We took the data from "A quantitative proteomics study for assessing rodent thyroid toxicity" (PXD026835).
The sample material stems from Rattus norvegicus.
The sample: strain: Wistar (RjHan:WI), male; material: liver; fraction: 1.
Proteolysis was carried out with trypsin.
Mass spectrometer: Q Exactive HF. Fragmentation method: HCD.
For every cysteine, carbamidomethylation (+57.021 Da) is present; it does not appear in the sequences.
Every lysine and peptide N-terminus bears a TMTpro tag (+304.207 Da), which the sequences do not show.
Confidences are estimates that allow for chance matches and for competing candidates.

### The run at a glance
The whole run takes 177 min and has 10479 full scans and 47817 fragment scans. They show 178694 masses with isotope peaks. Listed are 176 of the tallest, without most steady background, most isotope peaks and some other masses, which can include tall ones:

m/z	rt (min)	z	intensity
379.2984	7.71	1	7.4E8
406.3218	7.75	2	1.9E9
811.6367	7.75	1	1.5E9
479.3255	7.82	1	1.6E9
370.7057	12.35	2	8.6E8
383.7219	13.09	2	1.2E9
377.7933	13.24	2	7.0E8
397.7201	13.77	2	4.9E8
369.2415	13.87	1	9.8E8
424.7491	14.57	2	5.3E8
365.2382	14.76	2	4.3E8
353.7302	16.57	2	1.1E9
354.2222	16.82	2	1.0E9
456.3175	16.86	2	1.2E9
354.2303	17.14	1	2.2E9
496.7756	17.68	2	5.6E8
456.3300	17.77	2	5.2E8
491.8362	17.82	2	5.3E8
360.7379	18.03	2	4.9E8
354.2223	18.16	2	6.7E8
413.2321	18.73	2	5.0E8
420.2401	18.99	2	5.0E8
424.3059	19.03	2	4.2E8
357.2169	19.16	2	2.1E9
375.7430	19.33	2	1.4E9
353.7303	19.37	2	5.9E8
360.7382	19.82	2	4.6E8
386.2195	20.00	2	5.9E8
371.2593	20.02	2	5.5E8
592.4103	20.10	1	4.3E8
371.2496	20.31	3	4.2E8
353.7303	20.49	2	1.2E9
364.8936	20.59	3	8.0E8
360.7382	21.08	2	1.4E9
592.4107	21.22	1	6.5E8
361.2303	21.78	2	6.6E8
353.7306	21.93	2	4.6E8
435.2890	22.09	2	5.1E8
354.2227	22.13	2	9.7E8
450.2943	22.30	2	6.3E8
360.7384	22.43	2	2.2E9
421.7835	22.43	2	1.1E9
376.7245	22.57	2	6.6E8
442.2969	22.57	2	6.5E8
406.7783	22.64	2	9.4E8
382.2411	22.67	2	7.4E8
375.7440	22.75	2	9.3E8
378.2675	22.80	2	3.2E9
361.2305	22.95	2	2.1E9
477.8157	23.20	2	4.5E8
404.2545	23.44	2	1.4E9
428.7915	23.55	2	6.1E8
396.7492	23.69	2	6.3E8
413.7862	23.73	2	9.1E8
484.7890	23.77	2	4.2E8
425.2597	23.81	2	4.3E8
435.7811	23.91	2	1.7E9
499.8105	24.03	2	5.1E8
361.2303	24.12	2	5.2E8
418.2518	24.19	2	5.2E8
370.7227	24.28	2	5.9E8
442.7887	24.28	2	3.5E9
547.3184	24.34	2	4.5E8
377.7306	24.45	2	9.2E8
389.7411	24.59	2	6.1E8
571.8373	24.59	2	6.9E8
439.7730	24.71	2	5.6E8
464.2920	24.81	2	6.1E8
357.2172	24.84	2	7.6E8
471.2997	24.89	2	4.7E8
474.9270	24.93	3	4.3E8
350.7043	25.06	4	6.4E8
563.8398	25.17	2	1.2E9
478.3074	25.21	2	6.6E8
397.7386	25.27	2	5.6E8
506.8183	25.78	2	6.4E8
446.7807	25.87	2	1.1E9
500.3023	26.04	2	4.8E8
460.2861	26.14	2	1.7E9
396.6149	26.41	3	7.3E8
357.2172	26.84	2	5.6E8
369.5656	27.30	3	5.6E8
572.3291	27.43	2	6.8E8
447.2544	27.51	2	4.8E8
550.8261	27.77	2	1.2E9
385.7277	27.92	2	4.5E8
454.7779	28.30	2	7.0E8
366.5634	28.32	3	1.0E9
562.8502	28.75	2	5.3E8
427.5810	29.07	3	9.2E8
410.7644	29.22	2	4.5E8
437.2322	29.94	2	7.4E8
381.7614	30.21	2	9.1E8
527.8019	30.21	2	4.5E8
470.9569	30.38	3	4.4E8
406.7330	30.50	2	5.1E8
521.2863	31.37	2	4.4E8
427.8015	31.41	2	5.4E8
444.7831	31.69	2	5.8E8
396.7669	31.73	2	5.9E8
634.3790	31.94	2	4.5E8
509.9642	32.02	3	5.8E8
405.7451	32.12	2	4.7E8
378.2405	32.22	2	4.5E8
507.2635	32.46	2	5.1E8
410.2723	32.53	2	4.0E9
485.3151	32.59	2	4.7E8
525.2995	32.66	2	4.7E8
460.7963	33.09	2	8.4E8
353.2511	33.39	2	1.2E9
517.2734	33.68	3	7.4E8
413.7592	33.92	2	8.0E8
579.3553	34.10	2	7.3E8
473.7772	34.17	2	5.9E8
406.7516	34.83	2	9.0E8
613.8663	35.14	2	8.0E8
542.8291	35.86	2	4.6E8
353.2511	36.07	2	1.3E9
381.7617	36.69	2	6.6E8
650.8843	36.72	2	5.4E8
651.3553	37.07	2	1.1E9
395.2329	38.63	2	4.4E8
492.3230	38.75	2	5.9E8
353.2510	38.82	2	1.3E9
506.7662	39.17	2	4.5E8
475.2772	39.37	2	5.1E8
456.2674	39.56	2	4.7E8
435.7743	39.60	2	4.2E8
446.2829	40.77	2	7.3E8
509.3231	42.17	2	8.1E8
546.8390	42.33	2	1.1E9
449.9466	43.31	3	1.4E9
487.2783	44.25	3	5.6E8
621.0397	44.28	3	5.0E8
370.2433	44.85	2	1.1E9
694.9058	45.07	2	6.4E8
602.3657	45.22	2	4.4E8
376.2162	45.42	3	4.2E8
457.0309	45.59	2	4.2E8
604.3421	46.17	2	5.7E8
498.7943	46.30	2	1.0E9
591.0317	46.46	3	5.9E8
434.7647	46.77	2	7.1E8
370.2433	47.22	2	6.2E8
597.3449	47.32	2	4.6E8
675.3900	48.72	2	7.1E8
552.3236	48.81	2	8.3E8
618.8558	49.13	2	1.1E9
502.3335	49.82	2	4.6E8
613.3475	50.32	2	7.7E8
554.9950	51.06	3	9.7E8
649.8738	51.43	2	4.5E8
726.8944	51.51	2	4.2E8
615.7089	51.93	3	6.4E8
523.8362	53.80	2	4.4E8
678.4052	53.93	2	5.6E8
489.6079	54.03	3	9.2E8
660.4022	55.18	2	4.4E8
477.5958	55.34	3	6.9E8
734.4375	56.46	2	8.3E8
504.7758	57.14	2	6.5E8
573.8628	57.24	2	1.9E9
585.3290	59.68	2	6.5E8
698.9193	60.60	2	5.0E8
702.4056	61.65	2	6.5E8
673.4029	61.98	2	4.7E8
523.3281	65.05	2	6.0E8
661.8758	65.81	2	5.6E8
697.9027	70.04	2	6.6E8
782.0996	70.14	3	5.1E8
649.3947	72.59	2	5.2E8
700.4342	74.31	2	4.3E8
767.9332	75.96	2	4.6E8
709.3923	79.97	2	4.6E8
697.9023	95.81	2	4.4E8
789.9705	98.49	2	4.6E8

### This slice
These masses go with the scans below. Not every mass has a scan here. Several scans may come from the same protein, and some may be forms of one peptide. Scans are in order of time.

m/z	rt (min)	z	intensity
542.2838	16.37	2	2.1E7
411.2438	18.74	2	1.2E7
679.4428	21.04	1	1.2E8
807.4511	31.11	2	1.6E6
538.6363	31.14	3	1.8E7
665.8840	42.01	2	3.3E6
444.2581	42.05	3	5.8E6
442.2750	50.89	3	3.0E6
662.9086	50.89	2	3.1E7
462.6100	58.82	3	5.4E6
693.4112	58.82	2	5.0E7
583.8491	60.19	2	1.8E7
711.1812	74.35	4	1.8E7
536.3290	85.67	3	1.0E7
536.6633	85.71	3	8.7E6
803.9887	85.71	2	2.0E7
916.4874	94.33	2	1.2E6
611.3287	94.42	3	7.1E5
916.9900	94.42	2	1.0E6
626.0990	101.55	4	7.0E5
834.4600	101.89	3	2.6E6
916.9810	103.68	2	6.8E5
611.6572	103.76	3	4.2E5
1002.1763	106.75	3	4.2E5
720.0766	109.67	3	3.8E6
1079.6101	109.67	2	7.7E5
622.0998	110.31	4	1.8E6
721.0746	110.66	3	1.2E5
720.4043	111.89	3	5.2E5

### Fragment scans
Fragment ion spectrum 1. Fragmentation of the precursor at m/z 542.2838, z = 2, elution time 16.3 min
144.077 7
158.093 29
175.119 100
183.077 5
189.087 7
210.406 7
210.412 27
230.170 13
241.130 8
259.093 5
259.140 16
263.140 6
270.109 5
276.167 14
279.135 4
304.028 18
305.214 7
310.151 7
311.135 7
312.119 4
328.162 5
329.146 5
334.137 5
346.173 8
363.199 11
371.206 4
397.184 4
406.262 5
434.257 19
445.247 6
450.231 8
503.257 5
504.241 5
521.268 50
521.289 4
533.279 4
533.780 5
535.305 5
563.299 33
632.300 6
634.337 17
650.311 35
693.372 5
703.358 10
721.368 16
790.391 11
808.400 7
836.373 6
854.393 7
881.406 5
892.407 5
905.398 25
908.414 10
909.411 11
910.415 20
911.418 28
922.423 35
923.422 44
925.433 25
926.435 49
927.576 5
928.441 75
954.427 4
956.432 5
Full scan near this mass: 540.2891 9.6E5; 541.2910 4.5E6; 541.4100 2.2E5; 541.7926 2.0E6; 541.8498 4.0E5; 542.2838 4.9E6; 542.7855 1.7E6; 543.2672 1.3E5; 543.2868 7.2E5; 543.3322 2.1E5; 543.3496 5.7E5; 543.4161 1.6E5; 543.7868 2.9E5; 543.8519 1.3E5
Interpreted peaks: [(175.12, "y1"), (276.17, "y2"), (363.20, "y3"), (450.23, "y4"), (521.27, "y5"), (650.31, "y6"), (434.26, "b1"), (563.30, "b2"), (634.34, "b3"), (721.37, "b4"), (808.40, "b5"), (158.09, "y1-NH3"), (259.14, "y2-NH3"), (346.17, "y3-NH3"), (503.26, "y5-H2O"), (504.24, "y5-NH3"), (632.30, "y6-H2O"), (703.36, "b4-H2O"), (790.39, "b5-H2O"), (406.26, "a1"), (535.31, "a2"), (693.37, "a4"), (533.28, "precursor-H2O^2"), (189.09, "int ST"), (305.21, "whole tag"), (533.78, "precursor-H2O^2 13C")]
Interpretation: EEASSTR (very strong)
From: Major urinary protein (P02761)

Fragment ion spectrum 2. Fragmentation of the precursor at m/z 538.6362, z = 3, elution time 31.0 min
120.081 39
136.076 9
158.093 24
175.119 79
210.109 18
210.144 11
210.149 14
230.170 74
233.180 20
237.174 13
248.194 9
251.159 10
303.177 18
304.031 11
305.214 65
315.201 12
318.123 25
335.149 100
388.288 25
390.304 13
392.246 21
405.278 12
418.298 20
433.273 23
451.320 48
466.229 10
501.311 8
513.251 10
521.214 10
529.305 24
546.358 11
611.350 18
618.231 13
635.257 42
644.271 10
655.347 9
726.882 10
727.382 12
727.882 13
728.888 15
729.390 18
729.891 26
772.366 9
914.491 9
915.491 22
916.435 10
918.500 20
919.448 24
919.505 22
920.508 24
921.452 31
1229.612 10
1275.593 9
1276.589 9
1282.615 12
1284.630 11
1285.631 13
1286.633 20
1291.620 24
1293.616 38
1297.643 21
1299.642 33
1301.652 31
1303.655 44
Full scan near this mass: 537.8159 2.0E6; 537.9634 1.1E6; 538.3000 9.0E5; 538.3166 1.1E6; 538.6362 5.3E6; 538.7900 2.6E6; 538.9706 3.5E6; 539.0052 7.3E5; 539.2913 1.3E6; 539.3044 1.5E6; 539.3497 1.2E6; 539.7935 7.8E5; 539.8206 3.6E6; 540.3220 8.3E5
Interpreted peaks: [(175.12, "y1"), (335.15, "y2"), (521.21, "y4"), (635.26, "y5"), (418.30, "b1"), (158.09, "y1-NH3"), (318.12, "y2-NH3"), (618.23, "y5-NH3"), (390.30, "a1"), (305.21, "whole tag")]
Interpretation: IKENGECR (very strong)
From: Major urinary protein (P02761)

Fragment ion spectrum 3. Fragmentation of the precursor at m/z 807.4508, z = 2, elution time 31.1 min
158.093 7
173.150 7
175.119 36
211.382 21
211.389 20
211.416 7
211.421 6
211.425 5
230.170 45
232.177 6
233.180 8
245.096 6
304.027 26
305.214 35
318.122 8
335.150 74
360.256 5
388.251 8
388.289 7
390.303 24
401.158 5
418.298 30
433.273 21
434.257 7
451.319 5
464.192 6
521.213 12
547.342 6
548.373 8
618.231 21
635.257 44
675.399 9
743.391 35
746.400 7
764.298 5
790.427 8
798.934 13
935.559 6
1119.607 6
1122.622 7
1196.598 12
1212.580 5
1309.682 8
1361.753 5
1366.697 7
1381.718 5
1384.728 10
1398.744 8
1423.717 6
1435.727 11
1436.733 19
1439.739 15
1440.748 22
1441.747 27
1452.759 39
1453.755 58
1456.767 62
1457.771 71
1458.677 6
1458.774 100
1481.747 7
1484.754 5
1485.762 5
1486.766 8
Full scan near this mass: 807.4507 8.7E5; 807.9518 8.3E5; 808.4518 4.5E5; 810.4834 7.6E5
The same neutral mass as scan 2, at another charge and at about the same time. The peaks in common include scan 2's b1, y1, y2, y4 and y5.
Interpreted peaks: [(175.12, "y1"), (335.15, "y2"), (464.19, "y3"), (521.21, "y4"), (635.26, "y5"), (764.30, "y6"), (1196.60, "y7"), (418.30, "b1"), (547.34, "b4^2"), (158.09, "y1-NH3"), (318.12, "y2-NH3"), (618.23, "y5-NH3"), (390.30, "a1"), (798.93, "precursor-NH3^2"), (305.21, "whole tag")]
Interpretation: IKENGECR (very strong)
From: Major urinary protein (P02761)

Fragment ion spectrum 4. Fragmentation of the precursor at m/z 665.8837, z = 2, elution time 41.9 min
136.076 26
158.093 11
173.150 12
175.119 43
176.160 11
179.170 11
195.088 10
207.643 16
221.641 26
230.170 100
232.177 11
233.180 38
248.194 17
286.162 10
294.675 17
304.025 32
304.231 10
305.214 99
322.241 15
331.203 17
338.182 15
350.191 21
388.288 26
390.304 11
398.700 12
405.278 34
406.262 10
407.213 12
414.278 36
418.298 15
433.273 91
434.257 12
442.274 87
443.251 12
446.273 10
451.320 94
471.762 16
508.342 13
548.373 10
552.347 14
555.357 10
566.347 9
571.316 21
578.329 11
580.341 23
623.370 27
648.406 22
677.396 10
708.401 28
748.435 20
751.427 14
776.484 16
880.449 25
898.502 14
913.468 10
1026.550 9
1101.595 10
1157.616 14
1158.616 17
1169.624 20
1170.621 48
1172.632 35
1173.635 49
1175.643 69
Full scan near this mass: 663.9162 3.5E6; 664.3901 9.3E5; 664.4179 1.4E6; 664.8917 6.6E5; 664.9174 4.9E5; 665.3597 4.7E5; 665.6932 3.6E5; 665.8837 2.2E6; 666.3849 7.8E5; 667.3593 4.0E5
Interpreted peaks: [(175.12, "y1"), (446.27, "y4"), (913.47, "y8"), (418.30, "b1"), (578.33, "b2"), (677.40, "b3"), (748.44, "b4"), (443.25, "b5^2"), (471.76, "b6^2"), (158.09, "y1-NH3"), (390.30, "a1"), (305.21, "whole tag")]
Interpretation: LCVAHGITR (strong)
From: a variant or close relative of Major urinary protein (P02761)

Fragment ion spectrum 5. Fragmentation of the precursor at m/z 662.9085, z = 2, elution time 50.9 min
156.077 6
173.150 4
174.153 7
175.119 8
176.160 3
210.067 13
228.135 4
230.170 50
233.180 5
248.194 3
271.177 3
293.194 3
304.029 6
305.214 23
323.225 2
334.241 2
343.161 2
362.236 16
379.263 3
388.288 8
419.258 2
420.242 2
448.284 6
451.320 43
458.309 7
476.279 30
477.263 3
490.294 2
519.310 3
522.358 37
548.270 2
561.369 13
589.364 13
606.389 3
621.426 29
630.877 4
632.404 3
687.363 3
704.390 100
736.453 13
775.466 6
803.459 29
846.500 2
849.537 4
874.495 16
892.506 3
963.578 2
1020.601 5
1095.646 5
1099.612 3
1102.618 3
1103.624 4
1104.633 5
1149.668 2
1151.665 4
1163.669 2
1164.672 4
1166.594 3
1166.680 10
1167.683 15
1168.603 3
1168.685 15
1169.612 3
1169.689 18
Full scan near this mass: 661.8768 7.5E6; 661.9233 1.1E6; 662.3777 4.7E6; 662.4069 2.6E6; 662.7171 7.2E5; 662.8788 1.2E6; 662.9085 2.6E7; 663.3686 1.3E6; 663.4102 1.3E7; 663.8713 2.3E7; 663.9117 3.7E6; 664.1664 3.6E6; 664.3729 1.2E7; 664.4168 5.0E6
Interpreted peaks: [(451.32, "y1"), (522.36, "y2"), (621.43, "y3"), (736.45, "y4"), (849.54, "y5"), (963.58, "y6"), (362.24, "b1"), (476.28, "b2"), (589.36, "b3"), (704.39, "b4"), (803.46, "b5"), (874.50, "b6"), (687.36, "b4-NH3"), (334.24, "a1"), (448.28, "a2"), (561.37, "a3"), (775.47, "a5"), (846.50, "a6"), (228.14, "int NL"), (343.16, "int NLD"), (305.21, "whole tag")]
Interpretation: GNLDVAK (very strong)
From: Major urinary protein (P02761)

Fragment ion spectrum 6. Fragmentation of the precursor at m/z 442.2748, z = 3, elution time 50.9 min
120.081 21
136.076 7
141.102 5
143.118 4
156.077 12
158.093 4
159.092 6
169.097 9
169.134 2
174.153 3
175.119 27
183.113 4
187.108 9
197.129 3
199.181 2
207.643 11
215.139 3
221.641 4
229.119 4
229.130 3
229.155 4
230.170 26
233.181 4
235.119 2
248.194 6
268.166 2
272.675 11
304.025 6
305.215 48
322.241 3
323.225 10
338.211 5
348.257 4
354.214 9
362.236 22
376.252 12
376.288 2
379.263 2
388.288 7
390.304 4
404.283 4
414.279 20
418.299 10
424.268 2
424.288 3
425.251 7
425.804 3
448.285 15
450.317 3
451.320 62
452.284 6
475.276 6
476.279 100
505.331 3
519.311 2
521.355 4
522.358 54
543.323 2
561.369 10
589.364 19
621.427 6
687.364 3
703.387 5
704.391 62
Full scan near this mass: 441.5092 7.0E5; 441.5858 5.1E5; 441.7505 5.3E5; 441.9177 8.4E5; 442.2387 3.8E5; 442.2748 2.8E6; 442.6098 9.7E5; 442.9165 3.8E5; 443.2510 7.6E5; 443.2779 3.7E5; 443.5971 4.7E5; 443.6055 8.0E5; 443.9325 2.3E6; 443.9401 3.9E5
The same neutral mass as scan 5, at another charge and at about the same time. Shared peaks include that scan's b1, b2, b3, b4, y1, y2 and y3.
Interpreted peaks: [(451.32, "y1"), (522.36, "y2"), (621.43, "y3"), (362.24, "b1"), (476.28, "b2"), (589.36, "b3"), (704.39, "b4"), (505.33, "y2-NH3"), (687.36, "b4-NH3"), (448.29, "a2"), (561.37, "a3"), (229.12, "int LD"), (305.22, "whole tag")]
Interpretation: GNLDVAK (very strong)
From: Major urinary protein (P02761)

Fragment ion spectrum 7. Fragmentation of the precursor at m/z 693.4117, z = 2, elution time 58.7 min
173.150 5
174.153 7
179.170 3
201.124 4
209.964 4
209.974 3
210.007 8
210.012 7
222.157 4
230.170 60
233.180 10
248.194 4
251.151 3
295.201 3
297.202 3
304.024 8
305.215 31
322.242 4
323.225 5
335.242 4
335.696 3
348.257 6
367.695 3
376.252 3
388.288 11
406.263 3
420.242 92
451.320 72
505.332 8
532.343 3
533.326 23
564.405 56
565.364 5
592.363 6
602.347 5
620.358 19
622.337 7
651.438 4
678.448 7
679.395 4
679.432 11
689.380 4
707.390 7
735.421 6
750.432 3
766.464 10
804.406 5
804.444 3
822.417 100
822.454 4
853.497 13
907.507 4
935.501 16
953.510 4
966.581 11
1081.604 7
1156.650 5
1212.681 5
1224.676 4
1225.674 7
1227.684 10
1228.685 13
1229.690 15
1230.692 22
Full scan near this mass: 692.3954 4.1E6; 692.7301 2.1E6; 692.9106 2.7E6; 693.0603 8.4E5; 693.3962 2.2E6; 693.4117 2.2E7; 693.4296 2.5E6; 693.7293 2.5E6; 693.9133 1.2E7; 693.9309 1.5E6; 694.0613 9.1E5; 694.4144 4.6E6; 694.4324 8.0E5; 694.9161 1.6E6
Interpreted peaks: [(451.32, "y1"), (564.41, "y2"), (679.43, "y3"), (766.46, "y4"), (853.50, "y5"), (966.58, "y6"), (420.24, "b1"), (533.33, "b2"), (620.36, "b3"), (707.39, "b4"), (822.42, "b5"), (935.50, "b6"), (602.35, "b3-H2O"), (689.38, "b4-H2O"), (804.41, "b5-H2O"), (505.33, "a2"), (592.36, "a3"), (679.40, "a4"), (907.51, "a6"), (201.12, "int LS"), (305.22, "whole tag")]
Interpretation: DLSSDIK (very strong)
From: Major urinary protein (P02761)

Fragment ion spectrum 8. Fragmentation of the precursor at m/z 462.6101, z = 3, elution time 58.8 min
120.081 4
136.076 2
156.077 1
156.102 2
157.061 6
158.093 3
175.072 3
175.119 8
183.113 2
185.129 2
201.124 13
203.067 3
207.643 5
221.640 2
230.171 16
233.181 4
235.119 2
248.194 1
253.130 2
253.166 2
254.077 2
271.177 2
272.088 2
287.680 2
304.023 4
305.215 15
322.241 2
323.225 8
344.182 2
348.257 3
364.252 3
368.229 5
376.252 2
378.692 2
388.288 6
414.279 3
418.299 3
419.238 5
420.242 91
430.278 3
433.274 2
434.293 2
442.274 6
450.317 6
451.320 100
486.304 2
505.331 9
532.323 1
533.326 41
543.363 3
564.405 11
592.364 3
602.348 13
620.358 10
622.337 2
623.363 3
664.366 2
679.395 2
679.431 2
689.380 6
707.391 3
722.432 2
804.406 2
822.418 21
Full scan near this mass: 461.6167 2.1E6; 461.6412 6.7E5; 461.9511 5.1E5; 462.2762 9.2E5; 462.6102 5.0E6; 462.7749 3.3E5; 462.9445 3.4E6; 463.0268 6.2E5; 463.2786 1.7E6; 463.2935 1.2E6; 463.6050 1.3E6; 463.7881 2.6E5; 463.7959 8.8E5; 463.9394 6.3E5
The same neutral mass as scan 7, at another charge and at about the same time. Shared peaks include scan 7's b1, b2, b3, b4, b5, y1, y2 and y3.
Interpreted peaks: [(451.32, "y1"), (564.41, "y2"), (679.43, "y3"), (420.24, "b1"), (533.33, "b2"), (620.36, "b3"), (707.39, "b4"), (822.42, "b5"), (434.29, "y1-NH3"), (602.35, "b3-H2O"), (689.38, "b4-H2O"), (804.41, "b5-H2O"), (505.33, "a2"), (592.36, "a3"), (679.40, "a4"), (157.06, "int SS-H2O"), (175.07, "int SS"), (183.11, "int LS-H2O"), (201.12, "int LS"), (203.07, "int SD"), (305.22, "whole tag")]
Interpretation: DLSSDIK (very strong)
From: Major urinary protein (P02761)

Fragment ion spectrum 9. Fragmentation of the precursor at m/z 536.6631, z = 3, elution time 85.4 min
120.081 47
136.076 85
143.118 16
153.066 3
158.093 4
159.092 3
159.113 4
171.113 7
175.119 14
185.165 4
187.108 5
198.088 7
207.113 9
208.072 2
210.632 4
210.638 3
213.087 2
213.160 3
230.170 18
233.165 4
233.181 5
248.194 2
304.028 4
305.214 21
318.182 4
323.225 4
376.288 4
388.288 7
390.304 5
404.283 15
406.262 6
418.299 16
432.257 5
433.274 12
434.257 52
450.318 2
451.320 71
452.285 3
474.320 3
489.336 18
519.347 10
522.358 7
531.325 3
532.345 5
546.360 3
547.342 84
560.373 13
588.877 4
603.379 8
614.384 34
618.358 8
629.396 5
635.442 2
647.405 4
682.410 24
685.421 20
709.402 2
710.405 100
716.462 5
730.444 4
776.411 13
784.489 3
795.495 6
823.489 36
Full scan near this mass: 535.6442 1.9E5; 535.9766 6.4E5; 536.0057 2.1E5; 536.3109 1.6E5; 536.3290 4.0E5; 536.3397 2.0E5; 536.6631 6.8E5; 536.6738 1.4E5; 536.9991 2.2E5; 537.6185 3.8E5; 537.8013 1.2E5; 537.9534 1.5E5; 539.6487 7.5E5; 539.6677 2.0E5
Interpreted peaks: [(451.32, "y1"), (614.38, "y2"), (685.42, "y3"), (784.49, "y4"), (434.26, "b1"), (547.34, "b2"), (710.41, "b3"), (823.49, "b4"), (406.26, "a1"), (519.35, "a2"), (682.41, "a3"), (795.50, "a4"), (143.12, "int VA-CO"), (171.11, "int VA"), (185.17, "int LV-CO"), (213.16, "int LV"), (136.08, "imm Y"), (305.21, "whole tag")]
Interpretation: ELYLVAYK selected as M+1 (very strong)
From: Major urinary protein (P02761)

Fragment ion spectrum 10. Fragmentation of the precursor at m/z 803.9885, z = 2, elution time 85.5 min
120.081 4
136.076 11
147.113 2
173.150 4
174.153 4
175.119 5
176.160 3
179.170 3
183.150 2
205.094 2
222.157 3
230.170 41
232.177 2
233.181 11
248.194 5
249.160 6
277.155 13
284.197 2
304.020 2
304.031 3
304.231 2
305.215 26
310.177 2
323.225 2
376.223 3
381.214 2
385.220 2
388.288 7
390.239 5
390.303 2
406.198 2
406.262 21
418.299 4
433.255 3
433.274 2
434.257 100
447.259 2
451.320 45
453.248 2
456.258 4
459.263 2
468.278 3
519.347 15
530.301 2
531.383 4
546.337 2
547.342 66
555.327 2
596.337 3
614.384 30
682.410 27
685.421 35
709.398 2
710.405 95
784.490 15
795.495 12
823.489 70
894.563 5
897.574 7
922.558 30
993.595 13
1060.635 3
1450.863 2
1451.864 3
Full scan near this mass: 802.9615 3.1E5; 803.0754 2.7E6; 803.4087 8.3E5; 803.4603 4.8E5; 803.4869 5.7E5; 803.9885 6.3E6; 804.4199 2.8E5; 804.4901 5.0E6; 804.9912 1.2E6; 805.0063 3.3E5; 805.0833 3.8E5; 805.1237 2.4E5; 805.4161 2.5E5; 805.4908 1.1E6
Interpreted peaks: [(451.32, "y1"), (614.38, "y2"), (685.42, "y3"), (784.49, "y4"), (897.57, "y5"), (1060.64, "y6"), (434.26, "b1"), (547.34, "b2"), (710.41, "b3"), (823.49, "b4"), (922.56, "b5"), (993.60, "b6"), (406.26, "a1"), (519.35, "a2"), (682.41, "a3"), (795.50, "a4"), (894.56, "a5"), (249.16, "int LY-CO"), (277.16, "int LY"), (284.20, "int LVA"), (376.22, "int YLV"), (390.24, "int LYL"), (447.26, "int YLVA"), (136.08, "imm Y"), (305.22, "whole tag")]
Interpretation: ELYLVAYK (very strong)
From: Major urinary protein (P02761)

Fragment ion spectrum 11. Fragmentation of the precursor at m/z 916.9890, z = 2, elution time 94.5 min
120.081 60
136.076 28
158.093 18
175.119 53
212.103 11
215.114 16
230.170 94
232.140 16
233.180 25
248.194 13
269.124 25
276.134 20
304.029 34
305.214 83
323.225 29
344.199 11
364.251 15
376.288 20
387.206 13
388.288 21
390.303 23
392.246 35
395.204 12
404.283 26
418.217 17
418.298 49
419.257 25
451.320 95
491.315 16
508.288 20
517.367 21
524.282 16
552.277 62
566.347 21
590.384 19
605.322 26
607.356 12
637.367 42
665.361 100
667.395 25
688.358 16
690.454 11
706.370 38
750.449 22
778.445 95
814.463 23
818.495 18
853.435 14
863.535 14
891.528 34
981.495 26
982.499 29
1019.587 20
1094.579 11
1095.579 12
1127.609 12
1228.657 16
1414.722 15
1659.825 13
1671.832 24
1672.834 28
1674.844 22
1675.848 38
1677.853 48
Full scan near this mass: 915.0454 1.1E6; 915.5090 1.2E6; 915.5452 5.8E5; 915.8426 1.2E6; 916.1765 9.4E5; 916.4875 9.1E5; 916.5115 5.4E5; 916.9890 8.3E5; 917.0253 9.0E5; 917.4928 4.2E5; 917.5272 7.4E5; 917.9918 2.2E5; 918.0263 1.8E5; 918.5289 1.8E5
Interpreted peaks: [(175.12, "y1"), (232.14, "y2"), (395.20, "y3"), (508.29, "y4"), (607.36, "y5"), (419.26, "b1"), (605.32, "b3"), (706.37, "b4"), (853.44, "b5"), (981.50, "b6"), (1094.58, "b7"), (158.09, "y1-NH3"), (215.11, "y2-NH3"), (688.36, "b4-H2O"), (344.20, "int LMV"), (120.08, "imm F"), (136.08, "imm Y"), (305.21, "whole tag"), (982.50, "b6 13C"), (1095.58, "b7 13C")]
Interpretation: NGETFQLMVLYGR selected as M+1 (very strong)
From: Major urinary protein (P02761)

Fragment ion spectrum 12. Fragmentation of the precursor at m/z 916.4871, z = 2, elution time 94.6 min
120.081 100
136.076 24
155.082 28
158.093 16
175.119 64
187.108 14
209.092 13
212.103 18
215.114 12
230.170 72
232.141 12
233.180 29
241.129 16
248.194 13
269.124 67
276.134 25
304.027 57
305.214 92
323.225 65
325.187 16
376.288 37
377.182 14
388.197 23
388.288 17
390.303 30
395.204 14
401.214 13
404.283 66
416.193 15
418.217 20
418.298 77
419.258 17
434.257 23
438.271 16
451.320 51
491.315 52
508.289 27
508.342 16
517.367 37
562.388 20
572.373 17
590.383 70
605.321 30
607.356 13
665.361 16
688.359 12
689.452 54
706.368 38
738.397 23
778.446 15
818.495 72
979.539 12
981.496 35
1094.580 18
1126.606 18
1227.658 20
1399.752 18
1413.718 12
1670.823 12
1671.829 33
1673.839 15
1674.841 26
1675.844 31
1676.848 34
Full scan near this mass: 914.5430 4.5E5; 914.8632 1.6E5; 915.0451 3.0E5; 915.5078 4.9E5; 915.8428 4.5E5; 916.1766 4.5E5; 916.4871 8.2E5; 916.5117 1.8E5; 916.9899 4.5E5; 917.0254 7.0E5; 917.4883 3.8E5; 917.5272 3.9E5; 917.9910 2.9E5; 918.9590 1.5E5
Interpreted peaks: [(175.12, "y1"), (232.14, "y2"), (395.20, "y3"), (508.29, "y4"), (607.36, "y5"), (738.40, "y6"), (979.54, "y8"), (1126.61, "y9"), (1227.66, "y10"), (1413.72, "y12"), (419.26, "b1"), (605.32, "b3"), (706.37, "b4"), (981.50, "b6"), (1094.58, "b7"), (158.09, "y1-NH3"), (215.11, "y2-NH3"), (688.36, "b4-H2O"), (377.18, "int TFQ"), (120.08, "imm F"), (136.08, "imm Y"), (305.21, "whole tag")]
Interpretation: NGETFQLMVLYGR (very strong)
From: Major urinary protein (P02761)

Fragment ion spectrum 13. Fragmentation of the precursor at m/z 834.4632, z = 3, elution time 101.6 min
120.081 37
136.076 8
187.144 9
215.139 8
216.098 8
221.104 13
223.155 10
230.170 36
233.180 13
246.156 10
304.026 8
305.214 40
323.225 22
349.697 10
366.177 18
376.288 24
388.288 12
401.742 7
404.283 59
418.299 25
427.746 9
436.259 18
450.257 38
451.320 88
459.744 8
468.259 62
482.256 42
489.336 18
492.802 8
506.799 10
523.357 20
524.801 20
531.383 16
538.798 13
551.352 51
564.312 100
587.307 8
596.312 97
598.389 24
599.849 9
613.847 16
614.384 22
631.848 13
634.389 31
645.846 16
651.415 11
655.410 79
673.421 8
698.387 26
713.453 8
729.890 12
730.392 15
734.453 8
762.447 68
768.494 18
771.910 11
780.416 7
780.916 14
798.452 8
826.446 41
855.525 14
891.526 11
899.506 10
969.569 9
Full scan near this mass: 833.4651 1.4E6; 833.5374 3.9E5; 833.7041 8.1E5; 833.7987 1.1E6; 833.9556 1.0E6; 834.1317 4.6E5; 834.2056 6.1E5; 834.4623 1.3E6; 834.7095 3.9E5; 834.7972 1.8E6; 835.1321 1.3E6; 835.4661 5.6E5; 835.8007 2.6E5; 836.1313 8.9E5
Interpreted peaks: [(451.32, "y1"), (598.39, "y2"), (655.41, "y3"), (768.49, "y4"), (855.53, "y5"), (969.57, "y6"), (404.28, "b1"), (551.35, "b2"), (698.39, "b3"), (826.45, "b4"), (482.26, "b5^2"), (538.80, "b6^2"), (596.31, "b7^2"), (645.85, "b8^2"), (634.39, "b3-CH4SO"), (762.45, "b4-CH4SO"), (899.51, "b5-CH4SO"), (587.31, "b7-H2O^2"), (376.29, "a1"), (523.36, "a2"), (798.45, "a4"), (366.18, "int HID"), (120.08, "imm F"), (305.21, "whole tag")]
Interpretation: VFM[Oxidation]QHIDVLENSLGFK (very strong)
From: Major urinary protein (P02761)

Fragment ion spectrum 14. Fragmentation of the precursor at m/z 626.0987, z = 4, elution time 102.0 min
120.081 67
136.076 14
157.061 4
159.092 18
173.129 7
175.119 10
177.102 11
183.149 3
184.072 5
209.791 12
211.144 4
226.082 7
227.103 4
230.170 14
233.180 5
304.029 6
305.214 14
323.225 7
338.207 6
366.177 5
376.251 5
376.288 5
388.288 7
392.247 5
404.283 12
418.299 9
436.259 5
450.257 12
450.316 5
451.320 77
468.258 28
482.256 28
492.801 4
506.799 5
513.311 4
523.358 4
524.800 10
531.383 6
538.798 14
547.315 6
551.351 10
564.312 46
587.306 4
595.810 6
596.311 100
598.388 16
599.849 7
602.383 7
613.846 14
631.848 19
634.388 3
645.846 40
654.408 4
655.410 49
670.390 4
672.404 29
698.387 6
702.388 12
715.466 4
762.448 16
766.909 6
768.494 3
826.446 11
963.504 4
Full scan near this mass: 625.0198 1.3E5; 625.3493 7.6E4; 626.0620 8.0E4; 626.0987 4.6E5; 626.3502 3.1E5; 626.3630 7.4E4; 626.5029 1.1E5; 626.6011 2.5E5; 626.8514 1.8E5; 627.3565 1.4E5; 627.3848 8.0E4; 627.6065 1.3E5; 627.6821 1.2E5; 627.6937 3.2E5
Same neutral mass as scan 13, in a different charge state and at about the same time. The peaks in common include scan 13's b5^2, b6^2, b7^2, b8^2, y1, y2, y3 and y4.
Interpreted peaks: [(451.32, "y1"), (598.39, "y2"), (655.41, "y3"), (768.49, "y4"), (404.28, "b1"), (551.35, "b2"), (698.39, "b3"), (826.45, "b4"), (963.50, "b5"), (482.26, "b5^2"), (538.80, "b6^2"), (596.31, "b7^2"), (645.85, "b8^2"), (702.39, "b9^2"), (766.91, "b10^2"), (634.39, "b3-CH4SO"), (762.45, "b4-CH4SO"), (587.31, "b7-H2O^2"), (376.29, "a1"), (523.36, "a2"), (670.39, "a3"), (366.18, "int HID"), (120.08, "imm F"), (305.21, "whole tag")]
Interpretation: VFM[Oxidation]QHIDVLENSLGFK (very strong)
From: Major urinary protein (P02761)

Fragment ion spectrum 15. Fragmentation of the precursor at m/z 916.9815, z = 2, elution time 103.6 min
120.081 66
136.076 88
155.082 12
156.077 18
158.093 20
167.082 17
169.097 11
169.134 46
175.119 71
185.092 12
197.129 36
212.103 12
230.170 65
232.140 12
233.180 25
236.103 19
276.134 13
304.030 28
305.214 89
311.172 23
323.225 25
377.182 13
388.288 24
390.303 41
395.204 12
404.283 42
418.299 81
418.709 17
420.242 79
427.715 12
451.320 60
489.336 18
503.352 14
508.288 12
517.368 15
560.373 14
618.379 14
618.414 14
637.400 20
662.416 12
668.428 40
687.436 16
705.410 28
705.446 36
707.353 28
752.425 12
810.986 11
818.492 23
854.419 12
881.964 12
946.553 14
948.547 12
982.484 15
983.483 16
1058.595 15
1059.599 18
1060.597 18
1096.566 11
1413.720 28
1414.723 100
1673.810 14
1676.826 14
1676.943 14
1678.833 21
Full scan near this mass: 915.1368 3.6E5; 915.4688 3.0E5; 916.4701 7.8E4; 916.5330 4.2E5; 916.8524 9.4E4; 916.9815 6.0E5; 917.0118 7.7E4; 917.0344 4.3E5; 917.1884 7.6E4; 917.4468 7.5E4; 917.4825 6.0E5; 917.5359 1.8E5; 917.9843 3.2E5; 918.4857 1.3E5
Compared with scan 12, this peptide measures about 0.99 Da heavier. Recurring here: scan 12's y1, y2, y3, y4 and y12. Moved by the same mass: scan 12's b1 to 420.24, b4 to 707.35, b6 to 982.48.
Interpreted peaks: [(175.12, "y1"), (232.14, "y2"), (395.20, "y3"), (508.29, "y4"), (1413.72, "y12"), (420.24, "b1"), (707.35, "b4"), (854.42, "b5"), (982.48, "b6"), (158.09, "y1-NH3"), (377.18, "int TFQ"), (120.08, "imm F"), (136.08, "imm Y"), (305.21, "whole tag"), (983.48, "b6 13C")]
Interpretation: N[Deamidated]GETFQLMVLYGR (very strong)
From: Major urinary protein (P02761)

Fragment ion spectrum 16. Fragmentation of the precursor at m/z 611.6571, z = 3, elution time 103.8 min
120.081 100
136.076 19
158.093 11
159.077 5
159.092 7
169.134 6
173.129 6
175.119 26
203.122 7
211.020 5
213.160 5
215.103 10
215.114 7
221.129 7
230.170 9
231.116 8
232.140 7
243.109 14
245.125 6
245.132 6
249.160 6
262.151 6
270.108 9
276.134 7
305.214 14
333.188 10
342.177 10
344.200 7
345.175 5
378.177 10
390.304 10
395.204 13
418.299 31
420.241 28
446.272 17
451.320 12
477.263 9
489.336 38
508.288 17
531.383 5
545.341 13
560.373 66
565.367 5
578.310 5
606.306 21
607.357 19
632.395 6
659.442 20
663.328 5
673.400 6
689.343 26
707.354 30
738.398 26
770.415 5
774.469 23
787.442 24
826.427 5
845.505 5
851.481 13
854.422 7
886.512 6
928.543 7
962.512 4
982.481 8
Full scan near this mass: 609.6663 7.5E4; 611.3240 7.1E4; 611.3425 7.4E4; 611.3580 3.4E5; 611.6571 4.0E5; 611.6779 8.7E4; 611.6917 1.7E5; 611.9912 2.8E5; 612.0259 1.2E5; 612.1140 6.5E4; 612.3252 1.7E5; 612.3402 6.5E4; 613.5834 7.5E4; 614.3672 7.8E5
The same neutral mass as scan 15, at another charge and at about the same time. The peaks in common include that scan's b1, b4, b5, b6, y1, y2, y3 and y4.
Interpreted peaks: [(175.12, "y1"), (232.14, "y2"), (395.20, "y3"), (508.29, "y4"), (607.36, "y5"), (738.40, "y6"), (851.48, "y7"), (420.24, "b1"), (477.26, "b2"), (606.31, "b3"), (707.35, "b4"), (854.42, "b5"), (982.48, "b6"), (158.09, "y1-NH3"), (215.11, "y2-NH3"), (378.18, "y3-NH3"), (962.51, "y8-NH3"), (689.34, "b4-H2O"), (578.31, "a3"), (826.43, "a5"), (203.12, "int MV-CO"), (213.16, "int VL"), (231.12, "int MV"), (245.13, "int LM"), (276.13, "int FQ"), (344.20, "int LMV"), (120.08, "imm F"), (136.08, "imm Y"), (305.21, "whole tag")]
Interpretation: N[Deamidated]GETFQLMVLYGR (very strong)
From: Major urinary protein (P02761)

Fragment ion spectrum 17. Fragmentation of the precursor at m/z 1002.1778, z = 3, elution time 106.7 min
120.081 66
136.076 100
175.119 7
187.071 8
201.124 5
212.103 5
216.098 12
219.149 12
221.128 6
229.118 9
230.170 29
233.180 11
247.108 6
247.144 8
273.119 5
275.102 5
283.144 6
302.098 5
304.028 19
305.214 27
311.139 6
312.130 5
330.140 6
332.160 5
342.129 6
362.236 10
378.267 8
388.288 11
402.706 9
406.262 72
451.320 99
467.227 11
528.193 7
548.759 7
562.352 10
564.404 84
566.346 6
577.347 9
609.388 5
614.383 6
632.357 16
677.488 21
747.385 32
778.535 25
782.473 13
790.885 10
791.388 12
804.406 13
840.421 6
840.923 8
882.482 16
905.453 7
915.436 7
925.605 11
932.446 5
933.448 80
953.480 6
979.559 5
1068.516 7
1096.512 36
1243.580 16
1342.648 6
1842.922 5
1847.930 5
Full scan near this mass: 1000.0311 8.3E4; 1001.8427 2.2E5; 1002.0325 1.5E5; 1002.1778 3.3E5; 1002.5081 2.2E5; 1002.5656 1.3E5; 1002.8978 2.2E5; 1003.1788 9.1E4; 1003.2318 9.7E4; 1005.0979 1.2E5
Interpreted peaks: [(451.32, "y1"), (564.40, "y2"), (677.49, "y3"), (778.54, "y4"), (925.61, "y5"), (791.39, "y18^3"), (406.26, "b1"), (632.36, "b3"), (747.39, "b4"), (804.41, "b5"), (933.45, "b6"), (1096.51, "b7"), (1243.58, "b8"), (1342.65, "b9"), (915.44, "b6-H2O"), (378.27, "a1"), (905.45, "a6"), (1068.52, "a7"), (187.07, "int GE"), (201.12, "int VE-CO"), (216.10, "int NT"), (219.15, "int FV-CO"), (229.12, "int VE"), (247.14, "int FV"), (273.12, "int GNT"), (283.14, "int YF-CO"), (302.10, "int EDG"), (311.14, "int YF"), (330.14, "int GGNT"), (342.13, "int PED"), (528.19, "int PEDGE"), (120.08, "imm F"), (136.08, "imm Y"), (305.21, "whole tag")]
Interpretation: TPEDGEYFVEYDGGNTFTILK selected as M+1 (very strong)
From: Major urinary protein (P02761)

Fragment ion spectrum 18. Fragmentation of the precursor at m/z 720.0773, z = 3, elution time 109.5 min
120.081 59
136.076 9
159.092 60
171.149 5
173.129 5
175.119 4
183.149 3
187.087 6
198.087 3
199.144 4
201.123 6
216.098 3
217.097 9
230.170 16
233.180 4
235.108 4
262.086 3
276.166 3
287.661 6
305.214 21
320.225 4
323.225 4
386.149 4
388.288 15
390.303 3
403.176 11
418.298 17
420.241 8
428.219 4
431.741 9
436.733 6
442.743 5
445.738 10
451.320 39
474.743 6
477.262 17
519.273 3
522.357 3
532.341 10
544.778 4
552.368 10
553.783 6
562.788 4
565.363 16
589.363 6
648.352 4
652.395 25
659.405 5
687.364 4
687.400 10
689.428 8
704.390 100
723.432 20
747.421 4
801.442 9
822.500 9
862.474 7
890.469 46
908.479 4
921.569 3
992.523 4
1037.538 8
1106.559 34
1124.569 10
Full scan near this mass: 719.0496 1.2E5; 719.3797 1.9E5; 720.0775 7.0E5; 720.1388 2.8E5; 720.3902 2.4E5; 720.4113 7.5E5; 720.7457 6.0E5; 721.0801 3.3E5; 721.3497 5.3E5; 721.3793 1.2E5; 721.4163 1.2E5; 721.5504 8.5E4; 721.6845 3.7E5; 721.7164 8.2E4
Interpreted peaks: [(451.32, "y1"), (565.36, "y2"), (652.40, "y3"), (723.43, "y4"), (822.50, "y5"), (921.57, "y6"), (418.30, "b1"), (532.34, "b2"), (589.36, "b3"), (704.39, "b4"), (890.47, "b5"), (1037.54, "b6"), (1124.57, "b7"), (687.36, "b4-NH3"), (1106.56, "b7-H2O"), (390.30, "a1"), (862.47, "a5"), (171.15, "int VV-CO"), (173.13, "int SI-CO"), (199.14, "int VV"), (201.12, "int SI"), (217.10, "int FS-H2O"), (235.11, "int FS"), (120.08, "imm F"), (159.09, "imm W"), (305.21, "whole tag")]
Interpretation: LNGDWFSIVVASNK (very strong)
From: Major urinary protein (P02761)

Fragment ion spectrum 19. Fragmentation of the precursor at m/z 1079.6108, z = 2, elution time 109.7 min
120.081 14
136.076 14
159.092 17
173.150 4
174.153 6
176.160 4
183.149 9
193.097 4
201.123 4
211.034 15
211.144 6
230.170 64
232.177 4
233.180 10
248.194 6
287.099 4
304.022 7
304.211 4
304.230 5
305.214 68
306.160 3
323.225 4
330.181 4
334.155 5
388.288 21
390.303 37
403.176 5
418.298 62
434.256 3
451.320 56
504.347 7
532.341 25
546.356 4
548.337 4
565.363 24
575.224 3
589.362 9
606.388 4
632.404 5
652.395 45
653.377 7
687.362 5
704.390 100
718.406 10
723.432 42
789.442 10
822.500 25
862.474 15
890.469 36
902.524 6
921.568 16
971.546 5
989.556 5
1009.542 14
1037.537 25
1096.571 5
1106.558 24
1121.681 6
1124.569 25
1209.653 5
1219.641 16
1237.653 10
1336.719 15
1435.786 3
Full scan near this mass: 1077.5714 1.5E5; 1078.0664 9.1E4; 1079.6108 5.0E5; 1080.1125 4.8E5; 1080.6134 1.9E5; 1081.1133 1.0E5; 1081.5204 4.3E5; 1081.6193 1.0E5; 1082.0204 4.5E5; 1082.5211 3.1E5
Same neutral mass as scan 18, at another charge and at about the same time. The peaks in common include that scan's b6, b7, y1, y2, y3, y4, y5 and y6.
Interpreted peaks: [(451.32, "y1"), (565.36, "y2"), (652.40, "y3"), (723.43, "y4"), (822.50, "y5"), (921.57, "y6"), (1121.68, "y8"), (418.30, "b1"), (532.34, "b2"), (589.36, "b3"), (704.39, "b4"), (890.47, "b5"), (1037.54, "b6"), (1124.57, "b7"), (1237.65, "b8"), (1336.72, "b9"), (1435.79, "b10"), (548.34, "y2-NH3"), (687.36, "b4-NH3"), (1106.56, "b7-H2O"), (1219.64, "b8-H2O"), (390.30, "a1"), (504.35, "a2"), (862.47, "a5"), (1009.54, "a6"), (1096.57, "a7"), (1209.65, "a8"), (201.12, "int SI"), (287.10, "int NGD"), (306.16, "int WF-CO"), (334.16, "int WF"), (120.08, "imm F"), (159.09, "imm W"), (305.21, "whole tag")]
Interpretation: LNGDWFSIVVASNK (very strong)
From: Major urinary protein (P02761)

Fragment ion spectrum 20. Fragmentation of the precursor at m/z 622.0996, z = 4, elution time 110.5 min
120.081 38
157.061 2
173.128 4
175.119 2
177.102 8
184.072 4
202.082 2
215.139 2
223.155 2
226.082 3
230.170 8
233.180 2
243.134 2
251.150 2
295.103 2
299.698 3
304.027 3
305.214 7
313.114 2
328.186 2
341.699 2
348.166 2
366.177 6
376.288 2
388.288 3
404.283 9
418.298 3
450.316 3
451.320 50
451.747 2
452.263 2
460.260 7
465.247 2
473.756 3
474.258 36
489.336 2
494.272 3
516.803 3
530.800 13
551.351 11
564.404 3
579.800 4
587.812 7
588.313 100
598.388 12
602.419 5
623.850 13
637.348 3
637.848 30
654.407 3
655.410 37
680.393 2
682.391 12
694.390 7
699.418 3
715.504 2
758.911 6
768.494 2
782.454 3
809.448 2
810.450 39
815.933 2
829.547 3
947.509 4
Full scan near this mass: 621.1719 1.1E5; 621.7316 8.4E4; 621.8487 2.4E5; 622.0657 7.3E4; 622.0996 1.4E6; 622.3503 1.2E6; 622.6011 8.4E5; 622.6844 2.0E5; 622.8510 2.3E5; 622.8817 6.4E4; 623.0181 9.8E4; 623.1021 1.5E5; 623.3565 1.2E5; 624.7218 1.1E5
Compared with scan 14, this peptide measures about 16.00 Da lighter. The peaks in common include that scan's b1, b2, y1, y2, y3 and y4. Shifted by that mass, divided by the ion's charge: scan 14's b3 to 682.39, b4 to 810.45, b5 to 947.51, b5^2 to 474.26, b6^2 to 530.80.
Interpreted peaks: [(451.32, "y1"), (598.39, "y2"), (299.70, "y2^2"), (655.41, "y3"), (768.49, "y4"), (404.28, "b1"), (551.35, "b2"), (682.39, "b3"), (810.45, "b4"), (947.51, "b5"), (474.26, "b5^2"), (530.80, "b6^2"), (588.31, "b7^2"), (637.85, "b8^2"), (694.39, "b9^2"), (758.91, "b10^2"), (815.93, "b11^2"), (579.80, "b7-NH3^2"), (376.29, "a1"), (782.45, "a4"), (184.07, "int NS-H2O"), (202.08, "int NS"), (215.14, "int LE-CO"), (223.16, "int HI-CO"), (243.13, "int LE"), (251.15, "int HI"), (328.19, "int IDV"), (366.18, "int HID"), (465.25, "int HIDV"), (120.08, "imm F"), (305.21, "whole tag")]
Interpretation: VFMQHIDVLENSLGFK (very strong)
From: Major urinary protein (P02761)

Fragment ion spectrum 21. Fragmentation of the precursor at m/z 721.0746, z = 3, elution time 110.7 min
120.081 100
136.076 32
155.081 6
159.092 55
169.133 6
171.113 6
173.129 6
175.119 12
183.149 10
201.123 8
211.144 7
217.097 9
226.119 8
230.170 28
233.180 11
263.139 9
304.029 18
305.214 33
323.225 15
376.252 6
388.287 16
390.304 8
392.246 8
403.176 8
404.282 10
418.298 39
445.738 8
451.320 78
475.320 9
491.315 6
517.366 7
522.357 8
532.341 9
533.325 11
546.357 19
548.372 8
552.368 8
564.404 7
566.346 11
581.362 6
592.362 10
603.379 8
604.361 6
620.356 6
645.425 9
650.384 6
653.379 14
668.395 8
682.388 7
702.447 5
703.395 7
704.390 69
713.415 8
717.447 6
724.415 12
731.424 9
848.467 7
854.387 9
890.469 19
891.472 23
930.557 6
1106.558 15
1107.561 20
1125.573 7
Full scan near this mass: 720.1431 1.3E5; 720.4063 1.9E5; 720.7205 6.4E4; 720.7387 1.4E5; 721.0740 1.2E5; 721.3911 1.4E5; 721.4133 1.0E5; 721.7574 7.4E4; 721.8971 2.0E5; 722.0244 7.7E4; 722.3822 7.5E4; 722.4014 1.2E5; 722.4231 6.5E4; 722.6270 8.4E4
Interpreted peaks: [(451.32, "y1"), (566.35, "y2"), (653.38, "y3"), (724.42, "y4"), (418.30, "b1"), (532.34, "b2"), (704.39, "b4"), (890.47, "b5"), (1106.56, "b7-H2O"), (390.30, "a1"), (171.11, "int VA"), (173.13, "int SI-CO"), (201.12, "int SI"), (120.08, "imm F"), (159.09, "imm W"), (305.21, "whole tag"), (891.47, "b5 13C"), (1107.56, "b7-H2O 13C")]
Interpretation: LNGDWFSIVVASDK selected as M+2 (very strong)
From: Major urinary protein (P02761) (or a close relative)

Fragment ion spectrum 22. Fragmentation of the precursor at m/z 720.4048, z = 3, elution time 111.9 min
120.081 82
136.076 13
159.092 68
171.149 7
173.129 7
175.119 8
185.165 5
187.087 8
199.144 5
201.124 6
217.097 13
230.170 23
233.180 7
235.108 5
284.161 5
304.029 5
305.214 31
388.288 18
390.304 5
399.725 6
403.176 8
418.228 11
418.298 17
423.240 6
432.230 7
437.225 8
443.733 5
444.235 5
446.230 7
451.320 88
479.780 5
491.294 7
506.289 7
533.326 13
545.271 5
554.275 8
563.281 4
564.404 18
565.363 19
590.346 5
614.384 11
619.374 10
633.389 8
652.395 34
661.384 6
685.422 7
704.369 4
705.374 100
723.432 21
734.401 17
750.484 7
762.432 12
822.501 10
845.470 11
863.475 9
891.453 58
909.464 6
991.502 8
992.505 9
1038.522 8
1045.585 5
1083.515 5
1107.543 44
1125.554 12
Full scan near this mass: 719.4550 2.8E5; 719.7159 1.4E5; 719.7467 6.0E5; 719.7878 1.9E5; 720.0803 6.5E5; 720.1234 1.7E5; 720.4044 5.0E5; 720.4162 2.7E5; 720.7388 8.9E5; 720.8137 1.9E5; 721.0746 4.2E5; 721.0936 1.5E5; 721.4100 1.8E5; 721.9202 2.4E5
Relative to scan 18, the neutral mass is about 0.98 Da heavier. The peaks in common include scan 18's b1, y1, y2, y3, y4 and y5. Moved by the same mass: scan 18's b2 to 533.33, b3 to 590.35, b4 to 705.37, b5 to 891.45, b6 to 1038.52.
Interpreted peaks: [(451.32, "y1"), (565.36, "y2"), (652.40, "y3"), (723.43, "y4"), (822.50, "y5"), (418.30, "b1"), (533.33, "b2"), (590.35, "b3"), (705.37, "b4"), (891.45, "b5"), (1038.52, "b6"), (1125.55, "b7"), (1107.54, "b7-H2O"), (390.30, "a1"), (171.15, "int VV-CO"), (173.13, "int SI-CO"), (199.14, "int VV"), (201.12, "int SI"), (217.10, "int FS-H2O"), (235.11, "int FS"), (120.08, "imm F"), (159.09, "imm W"), (305.21, "whole tag")]
Interpretation: LN[Deamidated]GDWFSIVVASNK (very strong)
From: Major urinary protein (P02761)

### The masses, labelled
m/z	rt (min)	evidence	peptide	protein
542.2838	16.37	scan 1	EEASSTR	Major urinary protein (P02761)
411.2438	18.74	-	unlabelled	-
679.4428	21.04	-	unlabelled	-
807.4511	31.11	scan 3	IKENGECR	Major urinary protein (P02761)
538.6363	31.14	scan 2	IKENGECR	Major urinary protein (P02761)
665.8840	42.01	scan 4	LCVAHGITR	a variant or close relative of Major urinary protein (P02761)
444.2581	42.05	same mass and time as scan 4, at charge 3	LCVAHGITR	a variant or close relative of Major urinary protein (P02761)
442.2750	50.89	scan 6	GNLDVAK	Major urinary protein (P02761)
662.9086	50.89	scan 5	GNLDVAK	Major urinary protein (P02761)
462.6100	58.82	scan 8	DLSSDIK	Major urinary protein (P02761)
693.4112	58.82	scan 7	DLSSDIK	Major urinary protein (P02761)
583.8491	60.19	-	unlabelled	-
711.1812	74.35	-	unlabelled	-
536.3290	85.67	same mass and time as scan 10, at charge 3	ELYLVAYK	Major urinary protein (P02761)
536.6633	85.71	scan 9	ELYLVAYK selected as M+1	Major urinary protein (P02761)
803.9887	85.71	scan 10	ELYLVAYK	Major urinary protein (P02761)
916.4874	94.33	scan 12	NGETFQLMVLYGR	Major urinary protein (P02761)
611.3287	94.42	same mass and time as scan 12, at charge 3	NGETFQLMVLYGR	Major urinary protein (P02761)
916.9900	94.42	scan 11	NGETFQLMVLYGR selected as M+1	Major urinary protein (P02761)
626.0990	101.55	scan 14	VFM[Oxidation]QHIDVLENSLGFK	Major urinary protein (P02761)
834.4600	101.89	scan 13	VFM[Oxidation]QHIDVLENSLGFK	Major urinary protein (P02761)
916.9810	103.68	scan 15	N[Deamidated]GETFQLMVLYGR	Major urinary protein (P02761)
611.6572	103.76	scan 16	N[Deamidated]GETFQLMVLYGR	Major urinary protein (P02761)
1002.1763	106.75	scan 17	TPEDGEYFVEYDGGNTFTILK selected as M+1	Major urinary protein (P02761)
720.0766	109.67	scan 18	LNGDWFSIVVASNK	Major urinary protein (P02761)
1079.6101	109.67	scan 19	LNGDWFSIVVASNK	Major urinary protein (P02761)
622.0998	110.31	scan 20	VFMQHIDVLENSLGFK	Major urinary protein (P02761)
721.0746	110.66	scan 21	LNGDWFSIVVASDK selected as M+2	Major urinary protein (P02761) (or a close relative)
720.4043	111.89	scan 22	LN[Deamidated]GDWFSIVVASNK	Major urinary protein (P02761)

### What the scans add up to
- Scans 1, 2, 3, 4, 5, 6, 7, 8, 9, 10, 11, 12, 13, 14, 15, 16, 17, 18, 19, 20, 21 and 22: 11 peptides of Major urinary protein (P02761) or of its close relatives.